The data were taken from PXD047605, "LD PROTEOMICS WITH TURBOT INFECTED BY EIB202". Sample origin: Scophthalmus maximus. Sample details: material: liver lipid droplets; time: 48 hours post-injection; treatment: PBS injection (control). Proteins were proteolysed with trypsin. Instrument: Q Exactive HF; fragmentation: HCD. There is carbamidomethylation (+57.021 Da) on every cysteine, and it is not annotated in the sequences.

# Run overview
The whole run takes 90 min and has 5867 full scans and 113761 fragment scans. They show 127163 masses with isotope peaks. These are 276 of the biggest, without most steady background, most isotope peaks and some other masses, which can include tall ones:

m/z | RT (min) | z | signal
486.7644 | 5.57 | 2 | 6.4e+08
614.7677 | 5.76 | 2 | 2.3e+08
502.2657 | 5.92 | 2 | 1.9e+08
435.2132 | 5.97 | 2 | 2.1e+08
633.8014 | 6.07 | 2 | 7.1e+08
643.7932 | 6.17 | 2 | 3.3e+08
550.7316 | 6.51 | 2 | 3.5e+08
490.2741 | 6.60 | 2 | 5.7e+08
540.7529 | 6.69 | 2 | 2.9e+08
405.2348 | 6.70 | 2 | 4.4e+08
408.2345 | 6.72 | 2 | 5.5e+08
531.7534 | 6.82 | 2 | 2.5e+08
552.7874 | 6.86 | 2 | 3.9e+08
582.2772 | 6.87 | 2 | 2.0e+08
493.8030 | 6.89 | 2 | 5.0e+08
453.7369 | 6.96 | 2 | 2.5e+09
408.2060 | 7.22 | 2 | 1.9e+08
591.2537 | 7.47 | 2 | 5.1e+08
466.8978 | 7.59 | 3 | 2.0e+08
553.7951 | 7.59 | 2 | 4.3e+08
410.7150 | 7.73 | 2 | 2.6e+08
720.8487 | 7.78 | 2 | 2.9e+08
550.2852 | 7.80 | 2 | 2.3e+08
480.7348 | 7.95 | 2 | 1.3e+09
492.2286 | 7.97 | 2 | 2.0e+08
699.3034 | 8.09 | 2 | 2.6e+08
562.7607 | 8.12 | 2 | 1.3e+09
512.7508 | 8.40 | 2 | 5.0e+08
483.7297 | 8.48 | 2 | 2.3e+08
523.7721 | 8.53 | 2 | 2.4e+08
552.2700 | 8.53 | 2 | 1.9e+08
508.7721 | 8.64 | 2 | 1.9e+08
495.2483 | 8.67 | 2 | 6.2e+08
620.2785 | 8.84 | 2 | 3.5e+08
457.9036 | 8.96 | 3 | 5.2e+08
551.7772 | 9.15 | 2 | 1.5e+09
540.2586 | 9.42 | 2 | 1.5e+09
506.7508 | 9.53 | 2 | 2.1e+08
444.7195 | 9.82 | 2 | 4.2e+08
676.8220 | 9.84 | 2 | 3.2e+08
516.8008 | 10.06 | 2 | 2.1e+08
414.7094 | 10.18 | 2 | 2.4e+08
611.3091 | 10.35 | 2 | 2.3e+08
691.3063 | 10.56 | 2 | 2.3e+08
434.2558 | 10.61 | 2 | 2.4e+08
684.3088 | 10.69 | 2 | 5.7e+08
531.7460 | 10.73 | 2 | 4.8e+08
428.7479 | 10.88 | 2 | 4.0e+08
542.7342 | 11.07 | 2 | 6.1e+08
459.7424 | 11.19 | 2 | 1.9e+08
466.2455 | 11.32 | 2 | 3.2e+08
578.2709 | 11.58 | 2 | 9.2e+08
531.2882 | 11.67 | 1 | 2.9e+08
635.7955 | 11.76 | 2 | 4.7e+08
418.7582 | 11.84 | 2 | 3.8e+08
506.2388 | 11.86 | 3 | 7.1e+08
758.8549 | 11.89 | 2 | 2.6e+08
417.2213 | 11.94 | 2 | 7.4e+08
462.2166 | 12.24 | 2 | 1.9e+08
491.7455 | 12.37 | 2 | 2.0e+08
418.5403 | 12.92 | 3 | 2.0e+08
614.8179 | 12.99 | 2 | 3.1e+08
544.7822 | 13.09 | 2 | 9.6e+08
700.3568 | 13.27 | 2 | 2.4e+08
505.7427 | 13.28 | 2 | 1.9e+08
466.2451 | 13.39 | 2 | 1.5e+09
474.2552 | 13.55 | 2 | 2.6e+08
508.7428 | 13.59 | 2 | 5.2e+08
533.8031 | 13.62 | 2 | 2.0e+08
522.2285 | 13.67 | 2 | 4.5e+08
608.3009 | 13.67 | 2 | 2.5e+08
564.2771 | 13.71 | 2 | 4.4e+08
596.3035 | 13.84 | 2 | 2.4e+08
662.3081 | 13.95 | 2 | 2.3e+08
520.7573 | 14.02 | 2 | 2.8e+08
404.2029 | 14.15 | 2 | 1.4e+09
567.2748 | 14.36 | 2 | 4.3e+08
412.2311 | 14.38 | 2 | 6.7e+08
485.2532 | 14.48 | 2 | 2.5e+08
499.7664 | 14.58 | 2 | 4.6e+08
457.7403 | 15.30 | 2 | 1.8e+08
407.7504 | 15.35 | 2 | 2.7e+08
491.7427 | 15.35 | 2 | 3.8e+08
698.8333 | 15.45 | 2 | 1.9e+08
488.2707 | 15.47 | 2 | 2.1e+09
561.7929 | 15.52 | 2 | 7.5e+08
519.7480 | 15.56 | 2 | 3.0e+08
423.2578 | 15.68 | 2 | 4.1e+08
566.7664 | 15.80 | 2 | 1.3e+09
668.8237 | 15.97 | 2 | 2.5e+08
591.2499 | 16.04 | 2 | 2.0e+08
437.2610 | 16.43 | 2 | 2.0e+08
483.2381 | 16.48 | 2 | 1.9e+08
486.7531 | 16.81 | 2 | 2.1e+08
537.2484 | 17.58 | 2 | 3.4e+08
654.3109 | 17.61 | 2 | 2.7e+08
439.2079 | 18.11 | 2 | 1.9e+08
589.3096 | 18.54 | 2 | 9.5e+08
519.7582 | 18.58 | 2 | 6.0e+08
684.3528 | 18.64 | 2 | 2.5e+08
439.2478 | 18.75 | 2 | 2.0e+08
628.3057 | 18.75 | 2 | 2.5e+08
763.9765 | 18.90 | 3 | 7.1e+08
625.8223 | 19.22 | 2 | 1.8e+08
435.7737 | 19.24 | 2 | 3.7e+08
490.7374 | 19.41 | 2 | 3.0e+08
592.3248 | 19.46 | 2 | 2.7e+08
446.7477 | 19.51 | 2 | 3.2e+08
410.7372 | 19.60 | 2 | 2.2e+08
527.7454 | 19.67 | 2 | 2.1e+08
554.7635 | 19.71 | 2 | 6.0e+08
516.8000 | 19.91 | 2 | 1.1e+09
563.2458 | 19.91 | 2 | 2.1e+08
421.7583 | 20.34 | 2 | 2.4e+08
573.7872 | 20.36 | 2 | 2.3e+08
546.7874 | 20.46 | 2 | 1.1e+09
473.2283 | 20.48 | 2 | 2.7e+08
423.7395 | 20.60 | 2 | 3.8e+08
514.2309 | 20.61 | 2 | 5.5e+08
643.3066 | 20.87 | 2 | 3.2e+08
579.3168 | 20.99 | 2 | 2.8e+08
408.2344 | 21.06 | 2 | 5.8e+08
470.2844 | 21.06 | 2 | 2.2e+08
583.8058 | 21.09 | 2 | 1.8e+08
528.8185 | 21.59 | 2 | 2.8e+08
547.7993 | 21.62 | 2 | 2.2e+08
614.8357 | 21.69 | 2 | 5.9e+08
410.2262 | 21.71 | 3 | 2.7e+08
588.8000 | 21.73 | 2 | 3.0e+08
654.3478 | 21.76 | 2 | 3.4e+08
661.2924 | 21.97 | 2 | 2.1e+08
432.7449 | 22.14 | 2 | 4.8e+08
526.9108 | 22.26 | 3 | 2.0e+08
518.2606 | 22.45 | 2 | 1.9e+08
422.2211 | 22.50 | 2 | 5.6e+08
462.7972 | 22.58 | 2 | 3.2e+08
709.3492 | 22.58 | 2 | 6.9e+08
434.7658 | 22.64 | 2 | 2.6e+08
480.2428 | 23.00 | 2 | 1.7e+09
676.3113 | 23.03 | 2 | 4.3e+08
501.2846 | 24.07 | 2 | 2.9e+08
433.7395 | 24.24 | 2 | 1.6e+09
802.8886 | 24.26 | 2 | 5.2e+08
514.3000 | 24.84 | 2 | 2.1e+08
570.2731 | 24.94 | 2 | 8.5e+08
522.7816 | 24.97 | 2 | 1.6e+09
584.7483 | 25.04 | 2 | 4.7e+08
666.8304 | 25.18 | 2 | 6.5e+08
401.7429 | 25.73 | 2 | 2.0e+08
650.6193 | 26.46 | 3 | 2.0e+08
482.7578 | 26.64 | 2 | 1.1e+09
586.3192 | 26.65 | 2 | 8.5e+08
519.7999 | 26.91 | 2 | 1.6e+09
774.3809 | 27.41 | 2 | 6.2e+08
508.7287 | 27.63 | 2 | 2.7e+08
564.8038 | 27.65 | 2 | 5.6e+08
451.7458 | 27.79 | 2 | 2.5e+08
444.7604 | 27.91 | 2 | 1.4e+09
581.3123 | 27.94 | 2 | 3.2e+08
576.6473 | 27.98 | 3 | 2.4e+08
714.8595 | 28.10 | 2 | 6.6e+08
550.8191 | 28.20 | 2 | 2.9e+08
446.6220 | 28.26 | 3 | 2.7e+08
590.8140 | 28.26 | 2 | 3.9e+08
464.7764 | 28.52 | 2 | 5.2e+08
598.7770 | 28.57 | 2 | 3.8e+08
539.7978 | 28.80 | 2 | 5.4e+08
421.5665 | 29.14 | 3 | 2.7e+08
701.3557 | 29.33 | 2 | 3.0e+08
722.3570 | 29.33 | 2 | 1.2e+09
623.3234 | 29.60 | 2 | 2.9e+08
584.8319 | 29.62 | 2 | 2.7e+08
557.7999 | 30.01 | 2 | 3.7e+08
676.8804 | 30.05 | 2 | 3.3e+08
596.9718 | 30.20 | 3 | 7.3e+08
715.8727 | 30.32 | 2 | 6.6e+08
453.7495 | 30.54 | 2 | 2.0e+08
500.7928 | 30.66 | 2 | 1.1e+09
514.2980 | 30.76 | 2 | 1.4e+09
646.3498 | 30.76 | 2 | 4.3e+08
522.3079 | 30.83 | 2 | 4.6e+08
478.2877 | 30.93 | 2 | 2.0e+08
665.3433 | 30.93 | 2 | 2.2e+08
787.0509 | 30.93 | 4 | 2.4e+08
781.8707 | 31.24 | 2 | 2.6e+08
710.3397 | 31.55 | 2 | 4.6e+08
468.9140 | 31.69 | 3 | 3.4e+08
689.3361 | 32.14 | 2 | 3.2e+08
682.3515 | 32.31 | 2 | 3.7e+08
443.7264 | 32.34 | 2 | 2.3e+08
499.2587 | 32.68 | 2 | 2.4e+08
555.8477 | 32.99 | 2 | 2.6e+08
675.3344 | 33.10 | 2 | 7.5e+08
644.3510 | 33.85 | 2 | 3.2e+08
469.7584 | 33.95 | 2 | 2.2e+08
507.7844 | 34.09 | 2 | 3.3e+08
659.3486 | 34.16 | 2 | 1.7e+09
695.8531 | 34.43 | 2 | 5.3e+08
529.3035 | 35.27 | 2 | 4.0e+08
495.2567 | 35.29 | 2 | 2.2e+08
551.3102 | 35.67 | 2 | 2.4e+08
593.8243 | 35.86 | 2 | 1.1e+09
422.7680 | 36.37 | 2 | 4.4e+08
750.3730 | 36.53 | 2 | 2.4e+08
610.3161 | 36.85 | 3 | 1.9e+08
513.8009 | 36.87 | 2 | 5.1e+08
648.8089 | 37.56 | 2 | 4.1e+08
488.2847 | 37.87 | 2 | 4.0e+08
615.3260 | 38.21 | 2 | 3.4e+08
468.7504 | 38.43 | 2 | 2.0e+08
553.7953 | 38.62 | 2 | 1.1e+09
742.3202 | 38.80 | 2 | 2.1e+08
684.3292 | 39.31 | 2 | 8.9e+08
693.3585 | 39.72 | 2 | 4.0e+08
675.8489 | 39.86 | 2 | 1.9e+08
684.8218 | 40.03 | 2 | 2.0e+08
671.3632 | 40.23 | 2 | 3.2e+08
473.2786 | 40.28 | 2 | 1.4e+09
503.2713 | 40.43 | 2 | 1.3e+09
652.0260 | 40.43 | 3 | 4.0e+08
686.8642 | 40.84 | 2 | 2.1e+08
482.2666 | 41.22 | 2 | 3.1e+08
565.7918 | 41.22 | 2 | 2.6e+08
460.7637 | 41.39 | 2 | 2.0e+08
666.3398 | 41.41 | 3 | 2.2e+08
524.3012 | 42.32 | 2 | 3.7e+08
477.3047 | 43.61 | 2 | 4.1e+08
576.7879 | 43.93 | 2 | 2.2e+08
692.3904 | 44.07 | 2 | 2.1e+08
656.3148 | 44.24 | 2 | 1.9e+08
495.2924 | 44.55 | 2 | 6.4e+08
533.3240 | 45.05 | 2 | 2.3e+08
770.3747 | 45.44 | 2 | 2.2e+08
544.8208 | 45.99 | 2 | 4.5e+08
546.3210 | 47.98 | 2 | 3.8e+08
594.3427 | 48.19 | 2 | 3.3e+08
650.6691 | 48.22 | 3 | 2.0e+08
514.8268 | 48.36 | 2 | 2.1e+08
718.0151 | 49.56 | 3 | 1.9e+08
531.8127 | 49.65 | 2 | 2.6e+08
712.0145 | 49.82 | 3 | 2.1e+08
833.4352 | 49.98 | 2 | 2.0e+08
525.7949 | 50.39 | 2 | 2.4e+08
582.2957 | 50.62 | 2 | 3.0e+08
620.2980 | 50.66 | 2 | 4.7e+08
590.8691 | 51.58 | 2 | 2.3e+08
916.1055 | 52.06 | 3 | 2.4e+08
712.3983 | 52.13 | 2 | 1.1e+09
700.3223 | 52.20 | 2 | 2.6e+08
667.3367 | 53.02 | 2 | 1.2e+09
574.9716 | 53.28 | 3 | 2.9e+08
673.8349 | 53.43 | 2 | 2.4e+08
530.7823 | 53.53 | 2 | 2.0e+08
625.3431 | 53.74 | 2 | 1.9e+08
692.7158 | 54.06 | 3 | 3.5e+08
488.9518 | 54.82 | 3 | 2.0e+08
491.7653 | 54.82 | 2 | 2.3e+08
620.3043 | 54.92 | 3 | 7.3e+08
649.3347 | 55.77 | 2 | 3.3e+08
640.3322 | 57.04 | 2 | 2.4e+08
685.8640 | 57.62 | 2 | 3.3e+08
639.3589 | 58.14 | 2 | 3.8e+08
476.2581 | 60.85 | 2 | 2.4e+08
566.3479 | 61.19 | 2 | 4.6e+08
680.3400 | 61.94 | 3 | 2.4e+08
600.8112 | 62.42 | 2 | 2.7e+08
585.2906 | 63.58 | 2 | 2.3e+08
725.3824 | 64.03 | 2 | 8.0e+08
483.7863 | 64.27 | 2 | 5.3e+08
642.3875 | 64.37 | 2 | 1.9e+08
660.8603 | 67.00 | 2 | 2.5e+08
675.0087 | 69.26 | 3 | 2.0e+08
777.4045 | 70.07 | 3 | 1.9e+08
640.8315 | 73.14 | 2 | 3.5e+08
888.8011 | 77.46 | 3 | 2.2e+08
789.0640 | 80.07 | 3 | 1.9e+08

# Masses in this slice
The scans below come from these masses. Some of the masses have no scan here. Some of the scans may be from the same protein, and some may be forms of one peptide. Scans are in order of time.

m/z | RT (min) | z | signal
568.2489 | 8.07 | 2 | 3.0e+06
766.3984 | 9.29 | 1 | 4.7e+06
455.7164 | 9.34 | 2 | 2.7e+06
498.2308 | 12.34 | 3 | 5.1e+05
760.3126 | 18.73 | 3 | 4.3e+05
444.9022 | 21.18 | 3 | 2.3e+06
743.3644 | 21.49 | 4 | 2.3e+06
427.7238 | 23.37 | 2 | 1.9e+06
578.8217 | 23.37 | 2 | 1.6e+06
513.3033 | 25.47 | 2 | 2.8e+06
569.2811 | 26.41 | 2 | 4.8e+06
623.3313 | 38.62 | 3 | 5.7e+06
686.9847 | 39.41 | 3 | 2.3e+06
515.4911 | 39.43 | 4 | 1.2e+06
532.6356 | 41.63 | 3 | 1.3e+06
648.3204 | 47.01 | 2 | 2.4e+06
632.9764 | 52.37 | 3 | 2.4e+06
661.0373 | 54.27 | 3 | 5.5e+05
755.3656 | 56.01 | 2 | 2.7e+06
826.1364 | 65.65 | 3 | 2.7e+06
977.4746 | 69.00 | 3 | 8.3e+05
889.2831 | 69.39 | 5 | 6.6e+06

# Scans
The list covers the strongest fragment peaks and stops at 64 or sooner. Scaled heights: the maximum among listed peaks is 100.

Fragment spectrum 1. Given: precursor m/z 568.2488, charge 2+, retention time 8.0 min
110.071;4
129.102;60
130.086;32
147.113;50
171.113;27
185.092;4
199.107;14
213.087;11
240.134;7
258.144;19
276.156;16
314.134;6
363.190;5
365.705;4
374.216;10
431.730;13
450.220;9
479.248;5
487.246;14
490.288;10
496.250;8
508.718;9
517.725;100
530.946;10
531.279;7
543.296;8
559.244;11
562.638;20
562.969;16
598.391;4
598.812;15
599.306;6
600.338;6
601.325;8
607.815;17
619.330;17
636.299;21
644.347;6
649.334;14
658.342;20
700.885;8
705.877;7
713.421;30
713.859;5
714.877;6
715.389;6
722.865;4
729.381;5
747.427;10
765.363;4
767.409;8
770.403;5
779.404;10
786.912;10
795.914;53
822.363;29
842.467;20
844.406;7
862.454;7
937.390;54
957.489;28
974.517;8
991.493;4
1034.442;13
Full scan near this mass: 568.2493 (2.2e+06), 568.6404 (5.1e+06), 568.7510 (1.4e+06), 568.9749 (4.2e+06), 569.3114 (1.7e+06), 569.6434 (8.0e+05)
Best hit: TPDGEWSSEK
Certainty: almost certain
Other possibilities: none close
From: Methanethiol oxidase (F2P81_025367, A0A6A4RSN7)
Fragment annotation: y1 147.11; y2 276.16; y3 363.19; y4 450.22; y5 636.30; y7 822.36; y8 937.39; y9 1034.44; y9++ 517.73; b2 199.11; b3 314.13; y1-H2O 129.10; y1-NH3 130.09; y2-H2O 258.14; y9-H2O++ 508.72; a2 171.11; precursor-H2O++ 559.24; PD-CO internal 185.09; PD internal 213.09

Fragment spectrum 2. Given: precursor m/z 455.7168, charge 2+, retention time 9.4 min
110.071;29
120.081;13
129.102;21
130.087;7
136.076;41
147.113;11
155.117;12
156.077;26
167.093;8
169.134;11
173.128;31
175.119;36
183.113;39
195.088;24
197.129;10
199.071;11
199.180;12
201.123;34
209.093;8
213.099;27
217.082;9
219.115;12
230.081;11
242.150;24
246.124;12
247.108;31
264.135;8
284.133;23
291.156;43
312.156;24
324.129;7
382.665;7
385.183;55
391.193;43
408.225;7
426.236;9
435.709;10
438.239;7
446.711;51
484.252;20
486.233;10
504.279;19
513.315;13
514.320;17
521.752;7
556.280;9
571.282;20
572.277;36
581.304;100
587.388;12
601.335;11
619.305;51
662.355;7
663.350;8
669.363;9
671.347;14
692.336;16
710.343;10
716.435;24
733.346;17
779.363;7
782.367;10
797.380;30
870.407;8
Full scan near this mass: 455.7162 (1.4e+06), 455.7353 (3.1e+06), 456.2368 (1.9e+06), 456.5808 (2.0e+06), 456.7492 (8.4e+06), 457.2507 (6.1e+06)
Best hit: QYDITDR
Certainty: highly likely
Other possibilities: none close
From: Methanethiol oxidase (F2P81_025367, A0A6A4RSN7)
Fragment annotation: y1 175.12; y3 391.19; y4 504.28; y5 619.31; y6 782.37; a2 264.14; precursor-H2O++ 446.71; imm(Y) 136.08

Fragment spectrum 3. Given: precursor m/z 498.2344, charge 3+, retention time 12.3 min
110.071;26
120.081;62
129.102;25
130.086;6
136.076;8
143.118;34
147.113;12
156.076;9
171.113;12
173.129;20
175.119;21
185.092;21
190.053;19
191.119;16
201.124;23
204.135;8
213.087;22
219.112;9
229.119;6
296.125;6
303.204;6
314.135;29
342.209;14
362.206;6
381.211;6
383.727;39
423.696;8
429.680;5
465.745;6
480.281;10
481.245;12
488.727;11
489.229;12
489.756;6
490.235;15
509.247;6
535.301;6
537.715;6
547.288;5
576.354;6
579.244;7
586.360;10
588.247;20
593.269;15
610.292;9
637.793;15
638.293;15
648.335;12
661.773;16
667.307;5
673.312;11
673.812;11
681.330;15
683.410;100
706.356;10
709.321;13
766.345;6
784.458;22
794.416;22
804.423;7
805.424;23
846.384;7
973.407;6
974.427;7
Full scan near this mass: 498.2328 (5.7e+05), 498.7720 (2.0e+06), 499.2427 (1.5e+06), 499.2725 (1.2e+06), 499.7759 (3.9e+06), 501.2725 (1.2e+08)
Best hit: FAVEEAHYDQQR
Certainty: almost certain
Other possibilities: none close
From: Protein N-lysine methyltransferase METTL21A (METTL21A, A0A8D3AGD9)
Fragment annotation: y1 175.12; y5 709.32; y6 846.38; y6++ 423.70; y9++ 588.25; y10++ 637.79; y11++ 673.31; b2 219.11; y9-H2O++ 579.24; b7-H2O 766.35; a2 191.12; imm(H) 110.07; imm(F) 120.08; imm(Y) 136.08; y10++ isotope 638.29; y11++ isotope 673.81

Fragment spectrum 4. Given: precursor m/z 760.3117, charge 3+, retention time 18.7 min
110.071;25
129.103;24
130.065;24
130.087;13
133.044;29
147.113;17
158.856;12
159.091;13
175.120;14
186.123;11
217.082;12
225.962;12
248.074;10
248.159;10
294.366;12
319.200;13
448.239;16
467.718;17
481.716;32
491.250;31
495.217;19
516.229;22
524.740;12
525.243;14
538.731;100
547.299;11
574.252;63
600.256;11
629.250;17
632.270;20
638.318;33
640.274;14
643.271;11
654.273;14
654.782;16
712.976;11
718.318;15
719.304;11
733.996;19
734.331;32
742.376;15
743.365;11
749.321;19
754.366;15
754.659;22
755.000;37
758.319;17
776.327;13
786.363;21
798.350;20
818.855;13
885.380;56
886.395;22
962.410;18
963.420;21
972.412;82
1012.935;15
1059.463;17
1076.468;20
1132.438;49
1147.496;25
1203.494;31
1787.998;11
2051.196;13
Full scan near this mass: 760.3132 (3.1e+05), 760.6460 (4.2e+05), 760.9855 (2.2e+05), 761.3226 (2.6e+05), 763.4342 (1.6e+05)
Best hit: DELHHSGWNACSSCFGDATK
Certainty: almost certain
Other possibilities: none close
From: Methanethiol oxidase (F2P81_025367, A0A6A4RSN7)
Fragment annotation: y1 147.11; y2 248.16; y3 319.20; y5 491.25; y6 638.32; y7 798.35; y8 885.38; y9 972.41; y10 1132.44; y11 1203.49; b4 495.22; b5 632.27; b6 719.30; b7 776.33; b8 962.41; b8++ 481.72; b9 1076.47; b9++ 538.73; b10 1147.50; b10++ 574.25; b11++ 654.27; y1-H2O 129.10; y1-NH3 130.09; b7-H2O 758.32; a2 217.08; imm(H) 110.07; imm(C(cam)) 133.04; imm(W) 159.09; b8 isotope 963.42

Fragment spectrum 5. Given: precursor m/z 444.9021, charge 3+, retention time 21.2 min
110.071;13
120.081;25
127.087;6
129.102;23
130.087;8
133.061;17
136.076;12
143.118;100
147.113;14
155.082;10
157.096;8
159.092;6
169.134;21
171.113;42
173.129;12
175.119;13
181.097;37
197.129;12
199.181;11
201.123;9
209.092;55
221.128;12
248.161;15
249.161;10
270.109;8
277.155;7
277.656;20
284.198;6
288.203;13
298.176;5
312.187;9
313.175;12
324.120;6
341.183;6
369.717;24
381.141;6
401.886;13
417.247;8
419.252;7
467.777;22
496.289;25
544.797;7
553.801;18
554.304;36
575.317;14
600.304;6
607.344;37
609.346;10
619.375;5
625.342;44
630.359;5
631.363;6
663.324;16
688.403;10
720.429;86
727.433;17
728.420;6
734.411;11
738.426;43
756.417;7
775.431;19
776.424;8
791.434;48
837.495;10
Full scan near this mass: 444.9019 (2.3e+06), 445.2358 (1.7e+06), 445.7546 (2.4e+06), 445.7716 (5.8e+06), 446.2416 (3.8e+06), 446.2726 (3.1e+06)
Best hit: EPDGPVLAHELR
Certainty: almost certain
Other possibilities: none close
From: Methanethiol oxidase (F2P81_025367, A0A6A4RSN7)
Fragment annotation: y1 175.12; y2 288.20; y3 417.25; y4 554.30; y4++ 277.66; y5 625.34; y5++ 313.18; y6 738.43; y6++ 369.72; y7 837.50; y7++ 419.25; y8++ 467.78; y9++ 496.29; y10++ 553.80; y11+++ 401.89; y10-H2O++ 544.80; b2-H2O 209.09; b3-H2O 324.12; b4-H2O 381.14; GP-CO internal 127.09; GP internal 155.08; PV-CO internal 169.13; PV internal 197.13; PDG internal 270.11; VLA internal 284.20; imm(H) 110.07

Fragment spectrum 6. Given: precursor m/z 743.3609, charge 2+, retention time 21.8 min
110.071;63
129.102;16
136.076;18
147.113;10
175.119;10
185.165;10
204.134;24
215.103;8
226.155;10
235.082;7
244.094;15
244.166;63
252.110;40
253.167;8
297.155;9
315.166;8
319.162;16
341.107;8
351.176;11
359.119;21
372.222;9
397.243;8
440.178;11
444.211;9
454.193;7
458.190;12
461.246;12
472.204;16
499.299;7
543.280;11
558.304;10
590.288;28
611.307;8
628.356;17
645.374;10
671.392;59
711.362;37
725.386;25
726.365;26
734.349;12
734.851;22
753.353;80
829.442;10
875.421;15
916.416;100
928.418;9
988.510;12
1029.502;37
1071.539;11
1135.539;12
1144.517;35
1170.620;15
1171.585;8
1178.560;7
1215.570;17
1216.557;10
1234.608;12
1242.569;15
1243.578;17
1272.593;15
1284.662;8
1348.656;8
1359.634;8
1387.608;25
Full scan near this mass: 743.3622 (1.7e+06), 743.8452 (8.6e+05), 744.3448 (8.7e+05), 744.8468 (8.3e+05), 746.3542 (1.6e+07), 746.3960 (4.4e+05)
Best hit: HNVM(ox)ISTEWGAPK
Certainty: almost certain
Other possibilities: none close
From: Methanethiol oxidase (F2P81_025367, A0A6A4RSN7)
Fragment annotation: y1 147.11; y2 244.17; y4 372.22; y5 558.30; y8 875.42; y9 988.51; y10 1135.54; y11 1234.61; y12 1348.66; b2 252.11; b3 351.18; b5 611.31; b8 928.42; b11 1242.57; y1-H2O 129.10; y2-H2O 226.16; y11-CH4SO 1170.62; y12-CH4SO 1284.66; b2-NH3 235.08; b11-CH4SO 1178.56; precursor-CH4SO++ 711.36; precursor-H2O++ 734.35; precursor-NH3++ 734.85; imm(H) 110.07; b11 isotope 1243.58

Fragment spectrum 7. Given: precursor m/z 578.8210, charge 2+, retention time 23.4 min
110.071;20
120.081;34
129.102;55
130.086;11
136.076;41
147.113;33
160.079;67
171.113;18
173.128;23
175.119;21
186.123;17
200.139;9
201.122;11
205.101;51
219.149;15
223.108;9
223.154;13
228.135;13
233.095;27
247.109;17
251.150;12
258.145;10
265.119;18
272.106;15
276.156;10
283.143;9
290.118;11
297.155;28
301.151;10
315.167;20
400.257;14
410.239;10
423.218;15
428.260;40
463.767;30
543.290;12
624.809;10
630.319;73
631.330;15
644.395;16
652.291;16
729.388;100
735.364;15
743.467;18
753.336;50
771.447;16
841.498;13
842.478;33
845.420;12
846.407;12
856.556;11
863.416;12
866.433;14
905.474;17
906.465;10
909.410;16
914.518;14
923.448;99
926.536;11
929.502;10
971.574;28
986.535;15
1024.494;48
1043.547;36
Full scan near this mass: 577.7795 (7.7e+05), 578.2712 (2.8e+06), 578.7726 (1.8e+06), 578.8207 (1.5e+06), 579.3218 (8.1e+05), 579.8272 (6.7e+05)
Best hit: LGGSIVSDGPVR
Certainty: almost certain
Other possibilities: none close
From: Methanethiol oxidase (F2P81_025367, A0A6A4RSN7)
Fragment annotation: y1 175.12; y4 428.26; y5 543.29; y6 630.32; y8 842.48; y9 929.50; y10 986.54; y11 1043.55; b2 171.11; b3 228.14; b4 315.17; b8 729.39; b4-H2O 297.16; b5-H2O 410.24; a3 200.14; GSI internal 258.15

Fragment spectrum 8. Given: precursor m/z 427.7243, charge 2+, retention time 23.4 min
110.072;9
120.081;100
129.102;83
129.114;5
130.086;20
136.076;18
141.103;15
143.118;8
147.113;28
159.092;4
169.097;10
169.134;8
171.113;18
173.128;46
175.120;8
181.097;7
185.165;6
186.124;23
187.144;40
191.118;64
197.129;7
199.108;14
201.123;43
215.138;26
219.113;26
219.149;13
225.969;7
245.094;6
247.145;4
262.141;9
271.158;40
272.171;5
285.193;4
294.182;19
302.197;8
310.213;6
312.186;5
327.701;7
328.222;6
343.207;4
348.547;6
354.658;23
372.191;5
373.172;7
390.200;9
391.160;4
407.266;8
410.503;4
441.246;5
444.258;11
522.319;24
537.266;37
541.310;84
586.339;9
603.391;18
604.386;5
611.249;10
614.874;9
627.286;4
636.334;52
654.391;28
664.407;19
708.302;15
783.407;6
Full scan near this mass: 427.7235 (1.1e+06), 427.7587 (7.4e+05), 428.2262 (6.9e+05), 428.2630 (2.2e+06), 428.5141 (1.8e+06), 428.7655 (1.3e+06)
Best hit: AFVFQDK
Certainty: almost certain
Other possibilities: none close
From: Calmegin (CLGN, A0A8D3AKN4)
Fragment annotation: y1 147.11; y2 262.14; y3 390.20; y4 537.27; y5 636.33; y6 783.41; b2 219.11; y1-H2O 129.10; y1-NH3 130.09; y3-H2O 372.19; y3-NH3 373.17; a2 191.12; FQD internal 391.16; imm(F) 120.08

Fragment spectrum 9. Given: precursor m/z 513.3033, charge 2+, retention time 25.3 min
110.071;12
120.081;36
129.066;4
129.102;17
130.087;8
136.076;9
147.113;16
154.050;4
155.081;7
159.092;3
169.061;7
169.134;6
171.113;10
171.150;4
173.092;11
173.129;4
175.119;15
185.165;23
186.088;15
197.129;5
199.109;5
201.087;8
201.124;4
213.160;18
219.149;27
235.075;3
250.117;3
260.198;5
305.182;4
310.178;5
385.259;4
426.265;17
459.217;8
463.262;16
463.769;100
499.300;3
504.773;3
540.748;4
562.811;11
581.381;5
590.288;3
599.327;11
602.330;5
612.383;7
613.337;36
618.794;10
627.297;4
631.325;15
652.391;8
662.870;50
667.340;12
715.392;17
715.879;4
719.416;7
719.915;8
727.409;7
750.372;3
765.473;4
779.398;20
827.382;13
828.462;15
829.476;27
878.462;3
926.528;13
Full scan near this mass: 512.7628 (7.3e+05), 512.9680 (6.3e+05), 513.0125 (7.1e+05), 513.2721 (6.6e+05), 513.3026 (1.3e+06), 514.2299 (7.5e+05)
Best hit: VPGDQGLVLK
Certainty: more likely than not
Other possibilities: none close
From: Calmegin (CLGN, A0A8D3AKN4), if the peptide is right
Fragment annotation: y1 147.11; y2 260.20; y8 829.48; y9 926.53; y9++ 463.77; b2 197.13; b7 667.34; y1-H2O 129.10; y1-NH3 130.09; a2 169.13

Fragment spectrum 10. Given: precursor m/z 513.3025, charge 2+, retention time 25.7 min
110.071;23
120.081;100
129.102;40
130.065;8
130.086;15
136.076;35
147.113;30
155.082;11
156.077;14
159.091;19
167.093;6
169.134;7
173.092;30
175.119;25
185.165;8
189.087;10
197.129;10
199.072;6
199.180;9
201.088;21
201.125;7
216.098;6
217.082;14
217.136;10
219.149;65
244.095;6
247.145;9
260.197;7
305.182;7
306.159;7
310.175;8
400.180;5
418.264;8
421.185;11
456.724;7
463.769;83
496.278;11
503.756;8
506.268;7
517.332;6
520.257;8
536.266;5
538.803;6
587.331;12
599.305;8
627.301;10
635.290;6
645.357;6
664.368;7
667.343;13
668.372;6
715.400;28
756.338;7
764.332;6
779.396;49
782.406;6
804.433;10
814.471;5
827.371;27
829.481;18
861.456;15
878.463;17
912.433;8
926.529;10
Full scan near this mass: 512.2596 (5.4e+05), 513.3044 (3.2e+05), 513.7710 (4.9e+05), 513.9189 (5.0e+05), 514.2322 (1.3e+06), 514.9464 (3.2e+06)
Best hit: VPGDQGLVLK
Certainty: more likely than not
Other possibilities: none close
From: Calmegin (CLGN, A0A8D3AKN4), if the peptide is right
Fragment annotation: y1 147.11; y2 260.20; y8 829.48; y9 926.53; y9++ 463.77; b2 197.13; b7 667.34; y1-H2O 129.10; y1-NH3 130.09; a2 169.13
Probably co-isolated: FVDM(ox)VLSAK [z=2] - b2 247.15; y3 305.18; y4 418.26; y5 517.33; y6 664.37; y7 779.40; y8 878.46

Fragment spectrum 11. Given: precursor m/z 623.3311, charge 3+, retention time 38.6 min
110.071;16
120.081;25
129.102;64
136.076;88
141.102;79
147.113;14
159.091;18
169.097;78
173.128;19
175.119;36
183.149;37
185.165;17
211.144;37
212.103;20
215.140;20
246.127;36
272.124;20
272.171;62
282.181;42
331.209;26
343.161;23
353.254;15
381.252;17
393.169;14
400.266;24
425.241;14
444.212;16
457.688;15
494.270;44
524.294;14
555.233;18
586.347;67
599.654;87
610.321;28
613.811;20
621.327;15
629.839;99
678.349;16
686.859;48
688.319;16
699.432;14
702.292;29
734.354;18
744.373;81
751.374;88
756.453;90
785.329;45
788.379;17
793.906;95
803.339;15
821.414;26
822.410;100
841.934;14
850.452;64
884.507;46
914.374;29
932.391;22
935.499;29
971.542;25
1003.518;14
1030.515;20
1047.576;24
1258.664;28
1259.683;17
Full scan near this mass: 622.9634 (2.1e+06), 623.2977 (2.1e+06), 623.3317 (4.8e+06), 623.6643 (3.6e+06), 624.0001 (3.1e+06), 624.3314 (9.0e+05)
Best hit: APLVDNPNYQGIWKPR
Certainty: almost certain
Other possibilities: none close
From: Calmegin (CLGN, A0A8D3AKN4)
Fragment annotation: y1 175.12; y2 272.17; y3 400.27; y4 586.35; y5 699.43; y6 756.45; y7 884.51; y8 1047.58; y8++ 524.29; y10 1258.66; y10++ 629.84; y11++ 686.86; y12++ 744.37; y13++ 793.91; y14++ 850.45; y15+++ 599.65; b2 169.10; b3 282.18; b4 381.25; b6 610.32; b8 821.41; y10-NH3++ 621.33; y11-NH3++ 678.35; y14-NH3++ 841.93; a2 141.10; a4 353.25; PL-CO internal 183.15; PL internal 211.14; NP internal 212.10; PLVD internal 425.24; imm(Y) 136.08; imm(W) 159.09

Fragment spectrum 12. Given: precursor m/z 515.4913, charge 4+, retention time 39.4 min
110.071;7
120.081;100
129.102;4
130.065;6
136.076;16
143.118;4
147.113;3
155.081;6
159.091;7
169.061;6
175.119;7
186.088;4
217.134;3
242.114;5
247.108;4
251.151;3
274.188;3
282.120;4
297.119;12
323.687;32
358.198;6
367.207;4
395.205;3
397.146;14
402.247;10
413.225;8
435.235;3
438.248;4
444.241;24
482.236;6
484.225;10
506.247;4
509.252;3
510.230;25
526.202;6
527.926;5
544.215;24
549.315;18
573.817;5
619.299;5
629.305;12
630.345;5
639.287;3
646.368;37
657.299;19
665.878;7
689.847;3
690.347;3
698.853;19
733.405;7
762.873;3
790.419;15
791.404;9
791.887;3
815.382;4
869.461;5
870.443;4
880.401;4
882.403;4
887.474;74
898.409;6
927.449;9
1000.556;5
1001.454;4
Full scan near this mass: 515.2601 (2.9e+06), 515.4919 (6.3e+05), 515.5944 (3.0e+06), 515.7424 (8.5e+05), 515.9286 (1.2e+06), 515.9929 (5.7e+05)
Best hit: EGQYGSSLHVWDWTTHR
Certainty: highly likely
Other possibilities: none close
From: Methanethiol oxidase (F2P81_025367, A0A6A4RSN7)
Fragment annotation: y1 175.12; y3 413.23; y6 815.38; y7 1001.45; y9++ 619.30; y12++ 762.87; y13+++ 527.93; b2-H2O 169.06; b3-H2O 297.12; imm(H) 110.07; imm(Y) 136.08; imm(W) 159.09

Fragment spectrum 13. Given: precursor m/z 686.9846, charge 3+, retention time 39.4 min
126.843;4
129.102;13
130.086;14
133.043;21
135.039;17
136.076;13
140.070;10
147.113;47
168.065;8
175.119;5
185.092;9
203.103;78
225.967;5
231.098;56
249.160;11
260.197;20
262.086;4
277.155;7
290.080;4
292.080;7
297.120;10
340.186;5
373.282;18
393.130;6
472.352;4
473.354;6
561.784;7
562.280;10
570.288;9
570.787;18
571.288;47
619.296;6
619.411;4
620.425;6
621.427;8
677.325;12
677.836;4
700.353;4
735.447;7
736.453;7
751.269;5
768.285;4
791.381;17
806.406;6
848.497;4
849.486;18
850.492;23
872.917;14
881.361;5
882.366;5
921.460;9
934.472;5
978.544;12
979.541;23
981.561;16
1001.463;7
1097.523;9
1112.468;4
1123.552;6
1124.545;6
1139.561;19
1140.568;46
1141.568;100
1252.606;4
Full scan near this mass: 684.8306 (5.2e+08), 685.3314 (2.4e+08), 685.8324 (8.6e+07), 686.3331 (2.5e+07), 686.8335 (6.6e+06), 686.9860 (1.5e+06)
Same neutral mass as scan 12, in a different charge state and at about the same time. Shared peaks include that scan's y1, y7 and y9++.
Best hit: EGQYGSSLHVWDWTTHR
Certainty: highly likely
Other possibilities: none close
From: Methanethiol oxidase (F2P81_025367, A0A6A4RSN7)
Fragment annotation: y1 175.12; y5 700.35; y7 1001.46; y9++ 619.30; y13++ 791.38; y14++ 872.92; b3-H2O 297.12; imm(Y) 136.08

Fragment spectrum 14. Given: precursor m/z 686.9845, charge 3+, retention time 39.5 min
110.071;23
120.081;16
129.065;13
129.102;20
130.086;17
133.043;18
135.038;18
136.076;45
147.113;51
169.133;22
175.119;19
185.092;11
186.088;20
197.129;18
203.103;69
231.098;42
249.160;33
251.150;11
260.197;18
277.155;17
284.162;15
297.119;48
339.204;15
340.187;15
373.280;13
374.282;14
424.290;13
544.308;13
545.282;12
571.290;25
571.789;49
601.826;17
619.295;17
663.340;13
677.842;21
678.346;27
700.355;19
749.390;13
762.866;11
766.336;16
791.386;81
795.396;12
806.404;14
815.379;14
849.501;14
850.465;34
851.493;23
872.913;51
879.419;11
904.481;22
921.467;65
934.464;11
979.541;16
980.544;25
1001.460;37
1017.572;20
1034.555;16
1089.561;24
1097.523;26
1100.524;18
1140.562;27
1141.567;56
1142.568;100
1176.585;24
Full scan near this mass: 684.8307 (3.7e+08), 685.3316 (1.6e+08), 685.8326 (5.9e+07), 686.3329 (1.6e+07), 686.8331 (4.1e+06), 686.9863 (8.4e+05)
The same precursor as scan 13 and at about the same time. The peaks in common include scan 13's y1, y5, y7, y9++, y13++ and y14++.
Best hit: EGQYGSSLHVWDWTTHR
Certainty: almost certain
Other possibilities: none close
From: Methanethiol oxidase (F2P81_025367, A0A6A4RSN7)
Fragment annotation: y1 175.12; y5 700.36; y6 815.38; y7 1001.46; y8 1100.52; y9++ 619.30; y12++ 762.87; y13++ 791.39; y14++ 872.91; b3-H2O 297.12; imm(H) 110.07; imm(Y) 136.08

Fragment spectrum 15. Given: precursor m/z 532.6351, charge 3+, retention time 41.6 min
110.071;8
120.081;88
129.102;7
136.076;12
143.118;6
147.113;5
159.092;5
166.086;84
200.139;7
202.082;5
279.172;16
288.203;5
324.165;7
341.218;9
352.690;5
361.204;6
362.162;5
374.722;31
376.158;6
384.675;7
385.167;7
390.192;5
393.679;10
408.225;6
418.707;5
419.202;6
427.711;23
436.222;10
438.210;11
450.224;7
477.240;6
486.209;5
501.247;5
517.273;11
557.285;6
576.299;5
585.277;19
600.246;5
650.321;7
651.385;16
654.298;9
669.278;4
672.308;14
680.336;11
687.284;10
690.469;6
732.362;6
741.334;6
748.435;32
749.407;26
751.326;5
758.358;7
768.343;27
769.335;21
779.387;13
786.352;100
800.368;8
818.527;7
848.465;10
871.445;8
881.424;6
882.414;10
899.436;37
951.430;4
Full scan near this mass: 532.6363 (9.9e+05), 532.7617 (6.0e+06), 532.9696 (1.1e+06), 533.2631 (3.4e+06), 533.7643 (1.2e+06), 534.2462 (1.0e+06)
Best hit: GNLLHDVVPPVNPPK
Certainty: highly likely
Other possibilities: none close
From: Calmegin (CLGN, A0A8D3AKN4)
Fragment annotation: y1 147.11; y3 341.22; y6 651.39; y7 748.44; y7++ 374.72; b6 650.32; b7 749.41; b8 848.47; y1-H2O 129.10; b7-NH3 732.36; imm(H) 110.07

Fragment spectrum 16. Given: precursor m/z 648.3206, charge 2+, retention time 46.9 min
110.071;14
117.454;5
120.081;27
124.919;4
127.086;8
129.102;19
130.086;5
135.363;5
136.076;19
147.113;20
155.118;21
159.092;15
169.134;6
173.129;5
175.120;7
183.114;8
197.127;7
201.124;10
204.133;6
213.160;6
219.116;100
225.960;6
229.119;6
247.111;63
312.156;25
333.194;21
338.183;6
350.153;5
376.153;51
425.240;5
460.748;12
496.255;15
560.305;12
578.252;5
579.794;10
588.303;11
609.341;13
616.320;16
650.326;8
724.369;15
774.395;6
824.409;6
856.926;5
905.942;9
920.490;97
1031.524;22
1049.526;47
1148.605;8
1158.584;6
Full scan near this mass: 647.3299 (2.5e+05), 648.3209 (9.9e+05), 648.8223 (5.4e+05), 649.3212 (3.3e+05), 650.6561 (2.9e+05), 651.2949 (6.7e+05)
Best hit: M(ox)VEPVDLYWK
Certainty: almost certain
Other possibilities: none close
From: Methanethiol oxidase (F2P81_025367, A0A6A4RSN7)
Fragment annotation: y1 147.11; y2 333.19; y3 496.26; y4 609.34; y5 724.37; y7 920.49; y7++ 460.75; y8 1049.53; y9 1148.61; b2 247.11; b3 376.15; y1-H2O 129.10; y1-NH3 130.09; y8-H2O 1031.52; b2-CH4SO 183.11; b3-CH4SO 312.16; a2 219.12; precursor-CH4SO++ 616.32; PV-CO internal 169.13; PV internal 197.13; VE-CO internal 201.12; VE internal 229.12; YW internal 350.15; VEPV internal 425.24; PVDLY internal 588.30; imm(Y) 136.08; imm(W) 159.09

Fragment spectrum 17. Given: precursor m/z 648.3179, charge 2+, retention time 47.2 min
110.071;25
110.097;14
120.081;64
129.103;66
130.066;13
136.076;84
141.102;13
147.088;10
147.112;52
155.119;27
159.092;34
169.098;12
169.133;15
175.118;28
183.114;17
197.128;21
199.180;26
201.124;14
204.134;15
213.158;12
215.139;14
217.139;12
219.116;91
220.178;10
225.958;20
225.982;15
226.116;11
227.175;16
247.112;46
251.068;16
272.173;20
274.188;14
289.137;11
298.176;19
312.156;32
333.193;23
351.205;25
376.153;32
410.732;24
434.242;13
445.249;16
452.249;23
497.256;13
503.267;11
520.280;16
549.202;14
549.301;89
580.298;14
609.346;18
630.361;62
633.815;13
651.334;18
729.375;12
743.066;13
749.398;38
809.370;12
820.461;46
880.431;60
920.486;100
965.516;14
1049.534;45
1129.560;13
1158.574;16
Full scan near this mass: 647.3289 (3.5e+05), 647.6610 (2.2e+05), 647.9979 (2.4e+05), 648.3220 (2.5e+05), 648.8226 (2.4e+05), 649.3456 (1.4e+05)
The same precursor as scan 16 and at about the same time. The peaks in common include scan 16's b2, b3, y1, y2, y4, y7 and y8.
Best hit: M(ox)VEPVDLYWK
Certainty: highly likely
Other possibilities: none close
From: Methanethiol oxidase (F2P81_025367, A0A6A4RSN7)
Fragment annotation: y1 147.11; y2 333.19; y4 609.35; y7 920.49; y8 1049.53; b2 247.11; b3 376.15; y1-H2O 129.10; b2-CH4SO 183.11; b3-CH4SO 312.16; a2 219.12; imm(Y) 136.08; imm(W) 159.09

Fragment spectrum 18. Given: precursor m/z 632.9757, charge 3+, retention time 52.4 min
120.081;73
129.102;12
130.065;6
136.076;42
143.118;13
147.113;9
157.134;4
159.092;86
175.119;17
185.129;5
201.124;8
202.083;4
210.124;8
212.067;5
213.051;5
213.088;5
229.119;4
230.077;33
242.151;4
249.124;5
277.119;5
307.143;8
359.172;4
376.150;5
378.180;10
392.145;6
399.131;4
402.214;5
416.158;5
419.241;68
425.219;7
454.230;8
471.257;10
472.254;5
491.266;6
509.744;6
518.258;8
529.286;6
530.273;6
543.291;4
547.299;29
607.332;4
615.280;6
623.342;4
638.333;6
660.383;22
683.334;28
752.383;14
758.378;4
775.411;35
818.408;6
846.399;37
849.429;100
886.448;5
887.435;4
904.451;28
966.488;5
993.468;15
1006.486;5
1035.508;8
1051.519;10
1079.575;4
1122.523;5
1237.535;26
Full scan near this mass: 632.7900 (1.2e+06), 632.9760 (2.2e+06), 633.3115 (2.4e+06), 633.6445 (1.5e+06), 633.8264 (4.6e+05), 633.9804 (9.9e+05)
Best hit: KIDNPDYFEDLQPFR
Certainty: almost certain
Other possibilities: none close
From: Calmegin (CLGN, A0A8D3AKN4)
Fragment annotation: y1 175.12; y3 419.24; y3++ 210.12; y4 547.30; y5 660.38; y6 775.41; y7 904.45; y8 1051.52; b4 471.26; b6 683.33; b7 846.40; b8 993.47; b10 1237.54; y3-NH3 402.21; y4-H2O 529.29; y4-NH3 530.27; y6-NH3 758.38; y7-H2O 886.45; b4-NH3 454.23; a7 818.41; ID-CO internal 201.12; PD internal 213.09; ID internal 229.12; LQ internal 242.15; FE-CO internal 249.12; FE internal 277.12; PDY internal 376.15; FED internal 392.15; imm(F) 120.08; imm(Y) 136.08
Probably co-isolated: DNWPNFLACK [z=2] - y1 147.11; b2 230.08; y2 307.14; y3 378.18; b3 416.16; y4 491.27; y5 638.33; y7 849.43; y8 1035.51

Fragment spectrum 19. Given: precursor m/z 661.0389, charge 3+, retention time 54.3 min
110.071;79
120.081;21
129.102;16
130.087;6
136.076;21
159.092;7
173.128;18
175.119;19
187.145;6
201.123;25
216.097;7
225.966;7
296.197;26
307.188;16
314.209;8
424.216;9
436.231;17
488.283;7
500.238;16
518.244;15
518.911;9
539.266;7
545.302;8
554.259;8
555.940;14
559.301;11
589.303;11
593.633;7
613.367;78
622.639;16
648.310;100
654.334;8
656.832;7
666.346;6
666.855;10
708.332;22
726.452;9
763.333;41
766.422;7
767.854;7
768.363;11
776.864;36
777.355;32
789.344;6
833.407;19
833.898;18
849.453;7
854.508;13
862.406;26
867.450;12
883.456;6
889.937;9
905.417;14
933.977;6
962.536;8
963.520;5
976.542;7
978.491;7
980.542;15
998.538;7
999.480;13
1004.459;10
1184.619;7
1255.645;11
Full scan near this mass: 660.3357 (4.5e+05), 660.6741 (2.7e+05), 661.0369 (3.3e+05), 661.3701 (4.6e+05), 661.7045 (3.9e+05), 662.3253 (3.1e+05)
Best hit: KLQTLDLGEEGAIPLEVR
Certainty: highly likely
Other possibilities: none close
From: Methanethiol oxidase (F2P81_025367, A0A6A4RSN7)
Fragment annotation: y1 175.12; y5 613.37; y5++ 307.19; y6 726.45; y8 854.51; b11 1184.62; b12 1255.65; b9-H2O 980.54

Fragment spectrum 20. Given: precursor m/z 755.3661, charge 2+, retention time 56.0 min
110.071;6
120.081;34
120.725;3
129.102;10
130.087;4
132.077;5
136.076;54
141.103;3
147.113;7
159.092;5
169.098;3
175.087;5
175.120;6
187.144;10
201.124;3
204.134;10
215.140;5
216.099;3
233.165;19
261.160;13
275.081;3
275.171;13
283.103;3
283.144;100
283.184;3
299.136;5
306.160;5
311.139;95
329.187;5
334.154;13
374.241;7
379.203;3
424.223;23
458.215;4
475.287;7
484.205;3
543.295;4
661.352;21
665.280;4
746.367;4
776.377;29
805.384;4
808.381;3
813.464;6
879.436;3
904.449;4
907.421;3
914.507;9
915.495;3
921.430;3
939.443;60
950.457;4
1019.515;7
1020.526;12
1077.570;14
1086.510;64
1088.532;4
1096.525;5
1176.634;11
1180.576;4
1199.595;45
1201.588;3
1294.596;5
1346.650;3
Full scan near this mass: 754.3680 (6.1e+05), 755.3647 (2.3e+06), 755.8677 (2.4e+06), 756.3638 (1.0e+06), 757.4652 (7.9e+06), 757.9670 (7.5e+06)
Best hit: YFLFYDGETVAGK
Certainty: almost certain
Other possibilities: none close
From: VPS26 retromer complex component B (VPS26B, A0A6A4T153)
Fragment annotation: y1 147.11; y2 204.13; y3 275.17; y4 374.24; y5 475.29; y7 661.35; y8 776.38; y9 939.44; y10 1086.51; y11 1199.60; b2 311.14; b3 424.22; y1-H2O 129.10; y1-NH3 130.09; y9-H2O 921.43; a2 283.14; precursor-H2O++ 746.37; TV internal 201.12; FL-CO internal 233.17; FL internal 261.16; imm(F) 120.08; imm(Y) 136.08

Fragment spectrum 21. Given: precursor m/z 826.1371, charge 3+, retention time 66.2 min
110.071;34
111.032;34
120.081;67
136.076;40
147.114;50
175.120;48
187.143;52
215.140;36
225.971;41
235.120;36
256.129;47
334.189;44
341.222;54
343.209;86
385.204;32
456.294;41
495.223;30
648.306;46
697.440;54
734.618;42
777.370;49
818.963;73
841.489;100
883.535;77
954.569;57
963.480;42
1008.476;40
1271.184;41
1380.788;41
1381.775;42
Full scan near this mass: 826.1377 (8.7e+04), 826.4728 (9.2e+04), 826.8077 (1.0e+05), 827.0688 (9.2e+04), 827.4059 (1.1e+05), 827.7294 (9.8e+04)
Best hit: unknown

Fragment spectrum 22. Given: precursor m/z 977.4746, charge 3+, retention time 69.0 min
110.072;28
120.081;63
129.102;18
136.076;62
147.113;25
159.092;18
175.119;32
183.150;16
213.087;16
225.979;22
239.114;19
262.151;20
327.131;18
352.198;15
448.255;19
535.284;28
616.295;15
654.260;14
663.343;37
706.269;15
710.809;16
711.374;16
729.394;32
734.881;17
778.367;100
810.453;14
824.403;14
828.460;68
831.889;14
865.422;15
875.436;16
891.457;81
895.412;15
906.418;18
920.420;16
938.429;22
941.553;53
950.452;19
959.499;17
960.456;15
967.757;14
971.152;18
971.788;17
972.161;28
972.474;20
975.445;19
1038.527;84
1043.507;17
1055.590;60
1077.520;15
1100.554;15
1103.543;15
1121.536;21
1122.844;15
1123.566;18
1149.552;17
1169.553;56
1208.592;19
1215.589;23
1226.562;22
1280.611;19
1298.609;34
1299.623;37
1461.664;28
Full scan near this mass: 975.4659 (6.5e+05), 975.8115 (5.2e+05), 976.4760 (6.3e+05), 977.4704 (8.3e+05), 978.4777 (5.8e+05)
Best hit: THLYTLVLNPDNSYEMFIDQSSVSR picked at isotope +1
Certainty: almost certain
Other possibilities: none close
From: Calmegin (CLGN, A0A8D3AKN4)
Fragment annotation: y1 175.12; y2 262.15; y4 448.26; y5 535.28; y6 663.34; y7 778.37; y8 891.46; y9 1038.53; y10 1169.55; y11 1298.61; y12 1461.66; y14++ 831.89; b2 239.11; b3 352.20; b6 729.39; b7 828.46; b8 941.55; b9 1055.59; b13++ 734.88; y11-H2O 1280.61; b6-H2O 711.37; b7-H2O 810.45; precursor-H2O+++ 971.15; PD internal 213.09; NPD internal 327.13; PDNSYE internal 706.27; imm(H) 110.07; imm(F) 120.08; imm(Y) 136.08; y11 isotope 1299.62

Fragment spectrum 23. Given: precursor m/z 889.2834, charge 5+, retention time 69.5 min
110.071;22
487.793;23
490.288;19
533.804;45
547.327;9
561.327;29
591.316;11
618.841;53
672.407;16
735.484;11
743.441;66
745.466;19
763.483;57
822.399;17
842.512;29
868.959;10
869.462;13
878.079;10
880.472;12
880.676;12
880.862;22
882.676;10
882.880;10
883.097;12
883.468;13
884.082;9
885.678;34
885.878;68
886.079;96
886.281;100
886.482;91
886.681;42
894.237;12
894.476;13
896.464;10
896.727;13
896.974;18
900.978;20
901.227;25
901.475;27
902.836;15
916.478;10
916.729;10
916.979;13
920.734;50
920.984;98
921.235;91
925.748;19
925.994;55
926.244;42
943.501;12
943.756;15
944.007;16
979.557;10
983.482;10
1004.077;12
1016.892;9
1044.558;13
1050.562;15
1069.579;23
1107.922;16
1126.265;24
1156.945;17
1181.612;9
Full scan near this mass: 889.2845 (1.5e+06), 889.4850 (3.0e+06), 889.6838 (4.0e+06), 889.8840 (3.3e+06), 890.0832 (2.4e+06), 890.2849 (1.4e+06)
Best hit: unassigned

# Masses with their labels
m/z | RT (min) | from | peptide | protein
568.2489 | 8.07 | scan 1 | TPDGEWSSEK | Methanethiol oxidase (A0A6A4RSN7)
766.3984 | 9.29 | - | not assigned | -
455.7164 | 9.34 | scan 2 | QYDITDR | Methanethiol oxidase (A0A6A4RSN7)
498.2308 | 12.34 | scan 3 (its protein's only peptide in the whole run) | FAVEEAHYDQQR | METTL21A (rests on one peptide)
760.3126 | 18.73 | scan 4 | DELHHSGWNACSSCFGDATK | Methanethiol oxidase (A0A6A4RSN7)
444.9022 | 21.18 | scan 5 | EPDGPVLAHELR | Methanethiol oxidase (A0A6A4RSN7)
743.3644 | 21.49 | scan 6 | HNVM(ox)ISTEWGAPK | Methanethiol oxidase (A0A6A4RSN7)
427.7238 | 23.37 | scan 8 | AFVFQDK | CLGN
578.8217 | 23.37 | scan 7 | LGGSIVSDGPVR | Methanethiol oxidase (A0A6A4RSN7)
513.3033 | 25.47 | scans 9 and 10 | VPGDQGLVLK (uncertain) | CLGN, if the peptide is right
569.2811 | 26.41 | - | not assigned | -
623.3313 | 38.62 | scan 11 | APLVDNPNYQGIWKPR | CLGN
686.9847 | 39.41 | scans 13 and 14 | EGQYGSSLHVWDWTTHR | Methanethiol oxidase (A0A6A4RSN7)
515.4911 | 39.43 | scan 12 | EGQYGSSLHVWDWTTHR | Methanethiol oxidase (A0A6A4RSN7)
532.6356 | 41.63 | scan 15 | GNLLHDVVPPVNPPK | CLGN
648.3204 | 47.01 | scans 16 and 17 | M(ox)VEPVDLYWK | Methanethiol oxidase (A0A6A4RSN7)
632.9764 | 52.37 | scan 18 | KIDNPDYFEDLQPFR | CLGN
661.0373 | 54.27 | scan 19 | KLQTLDLGEEGAIPLEVR | Methanethiol oxidase (A0A6A4RSN7)
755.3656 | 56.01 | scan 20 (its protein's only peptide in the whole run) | YFLFYDGETVAGK | VPS26B (rests on one peptide)
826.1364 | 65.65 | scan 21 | not assigned | -
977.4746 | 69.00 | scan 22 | THLYTLVLNPDNSYEMFIDQSSVSR picked at isotope +1 | CLGN
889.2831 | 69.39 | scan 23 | not assigned | -

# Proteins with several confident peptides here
- Scans 1, 2, 4, 5, 6, 7, 12, 13, 14, 16, 17 and 19: 9 peptides of Methanethiol oxidase (F2P81_025367, A0A6A4RSN7). These scans cover residues 104-123, 155-164, 230-242, 255-289, 315-324, 369-375, 386-397 and 482-493 of its 505 residues.
- Scans 8, 11, 15, 18 and 22: 5 peptides of Calmegin (CLGN, A0A8D3AKN4). These scans cover residues 178-184, 275-314 and 425-455 of its 669 residues. Scans 9 and 10 may belong here too.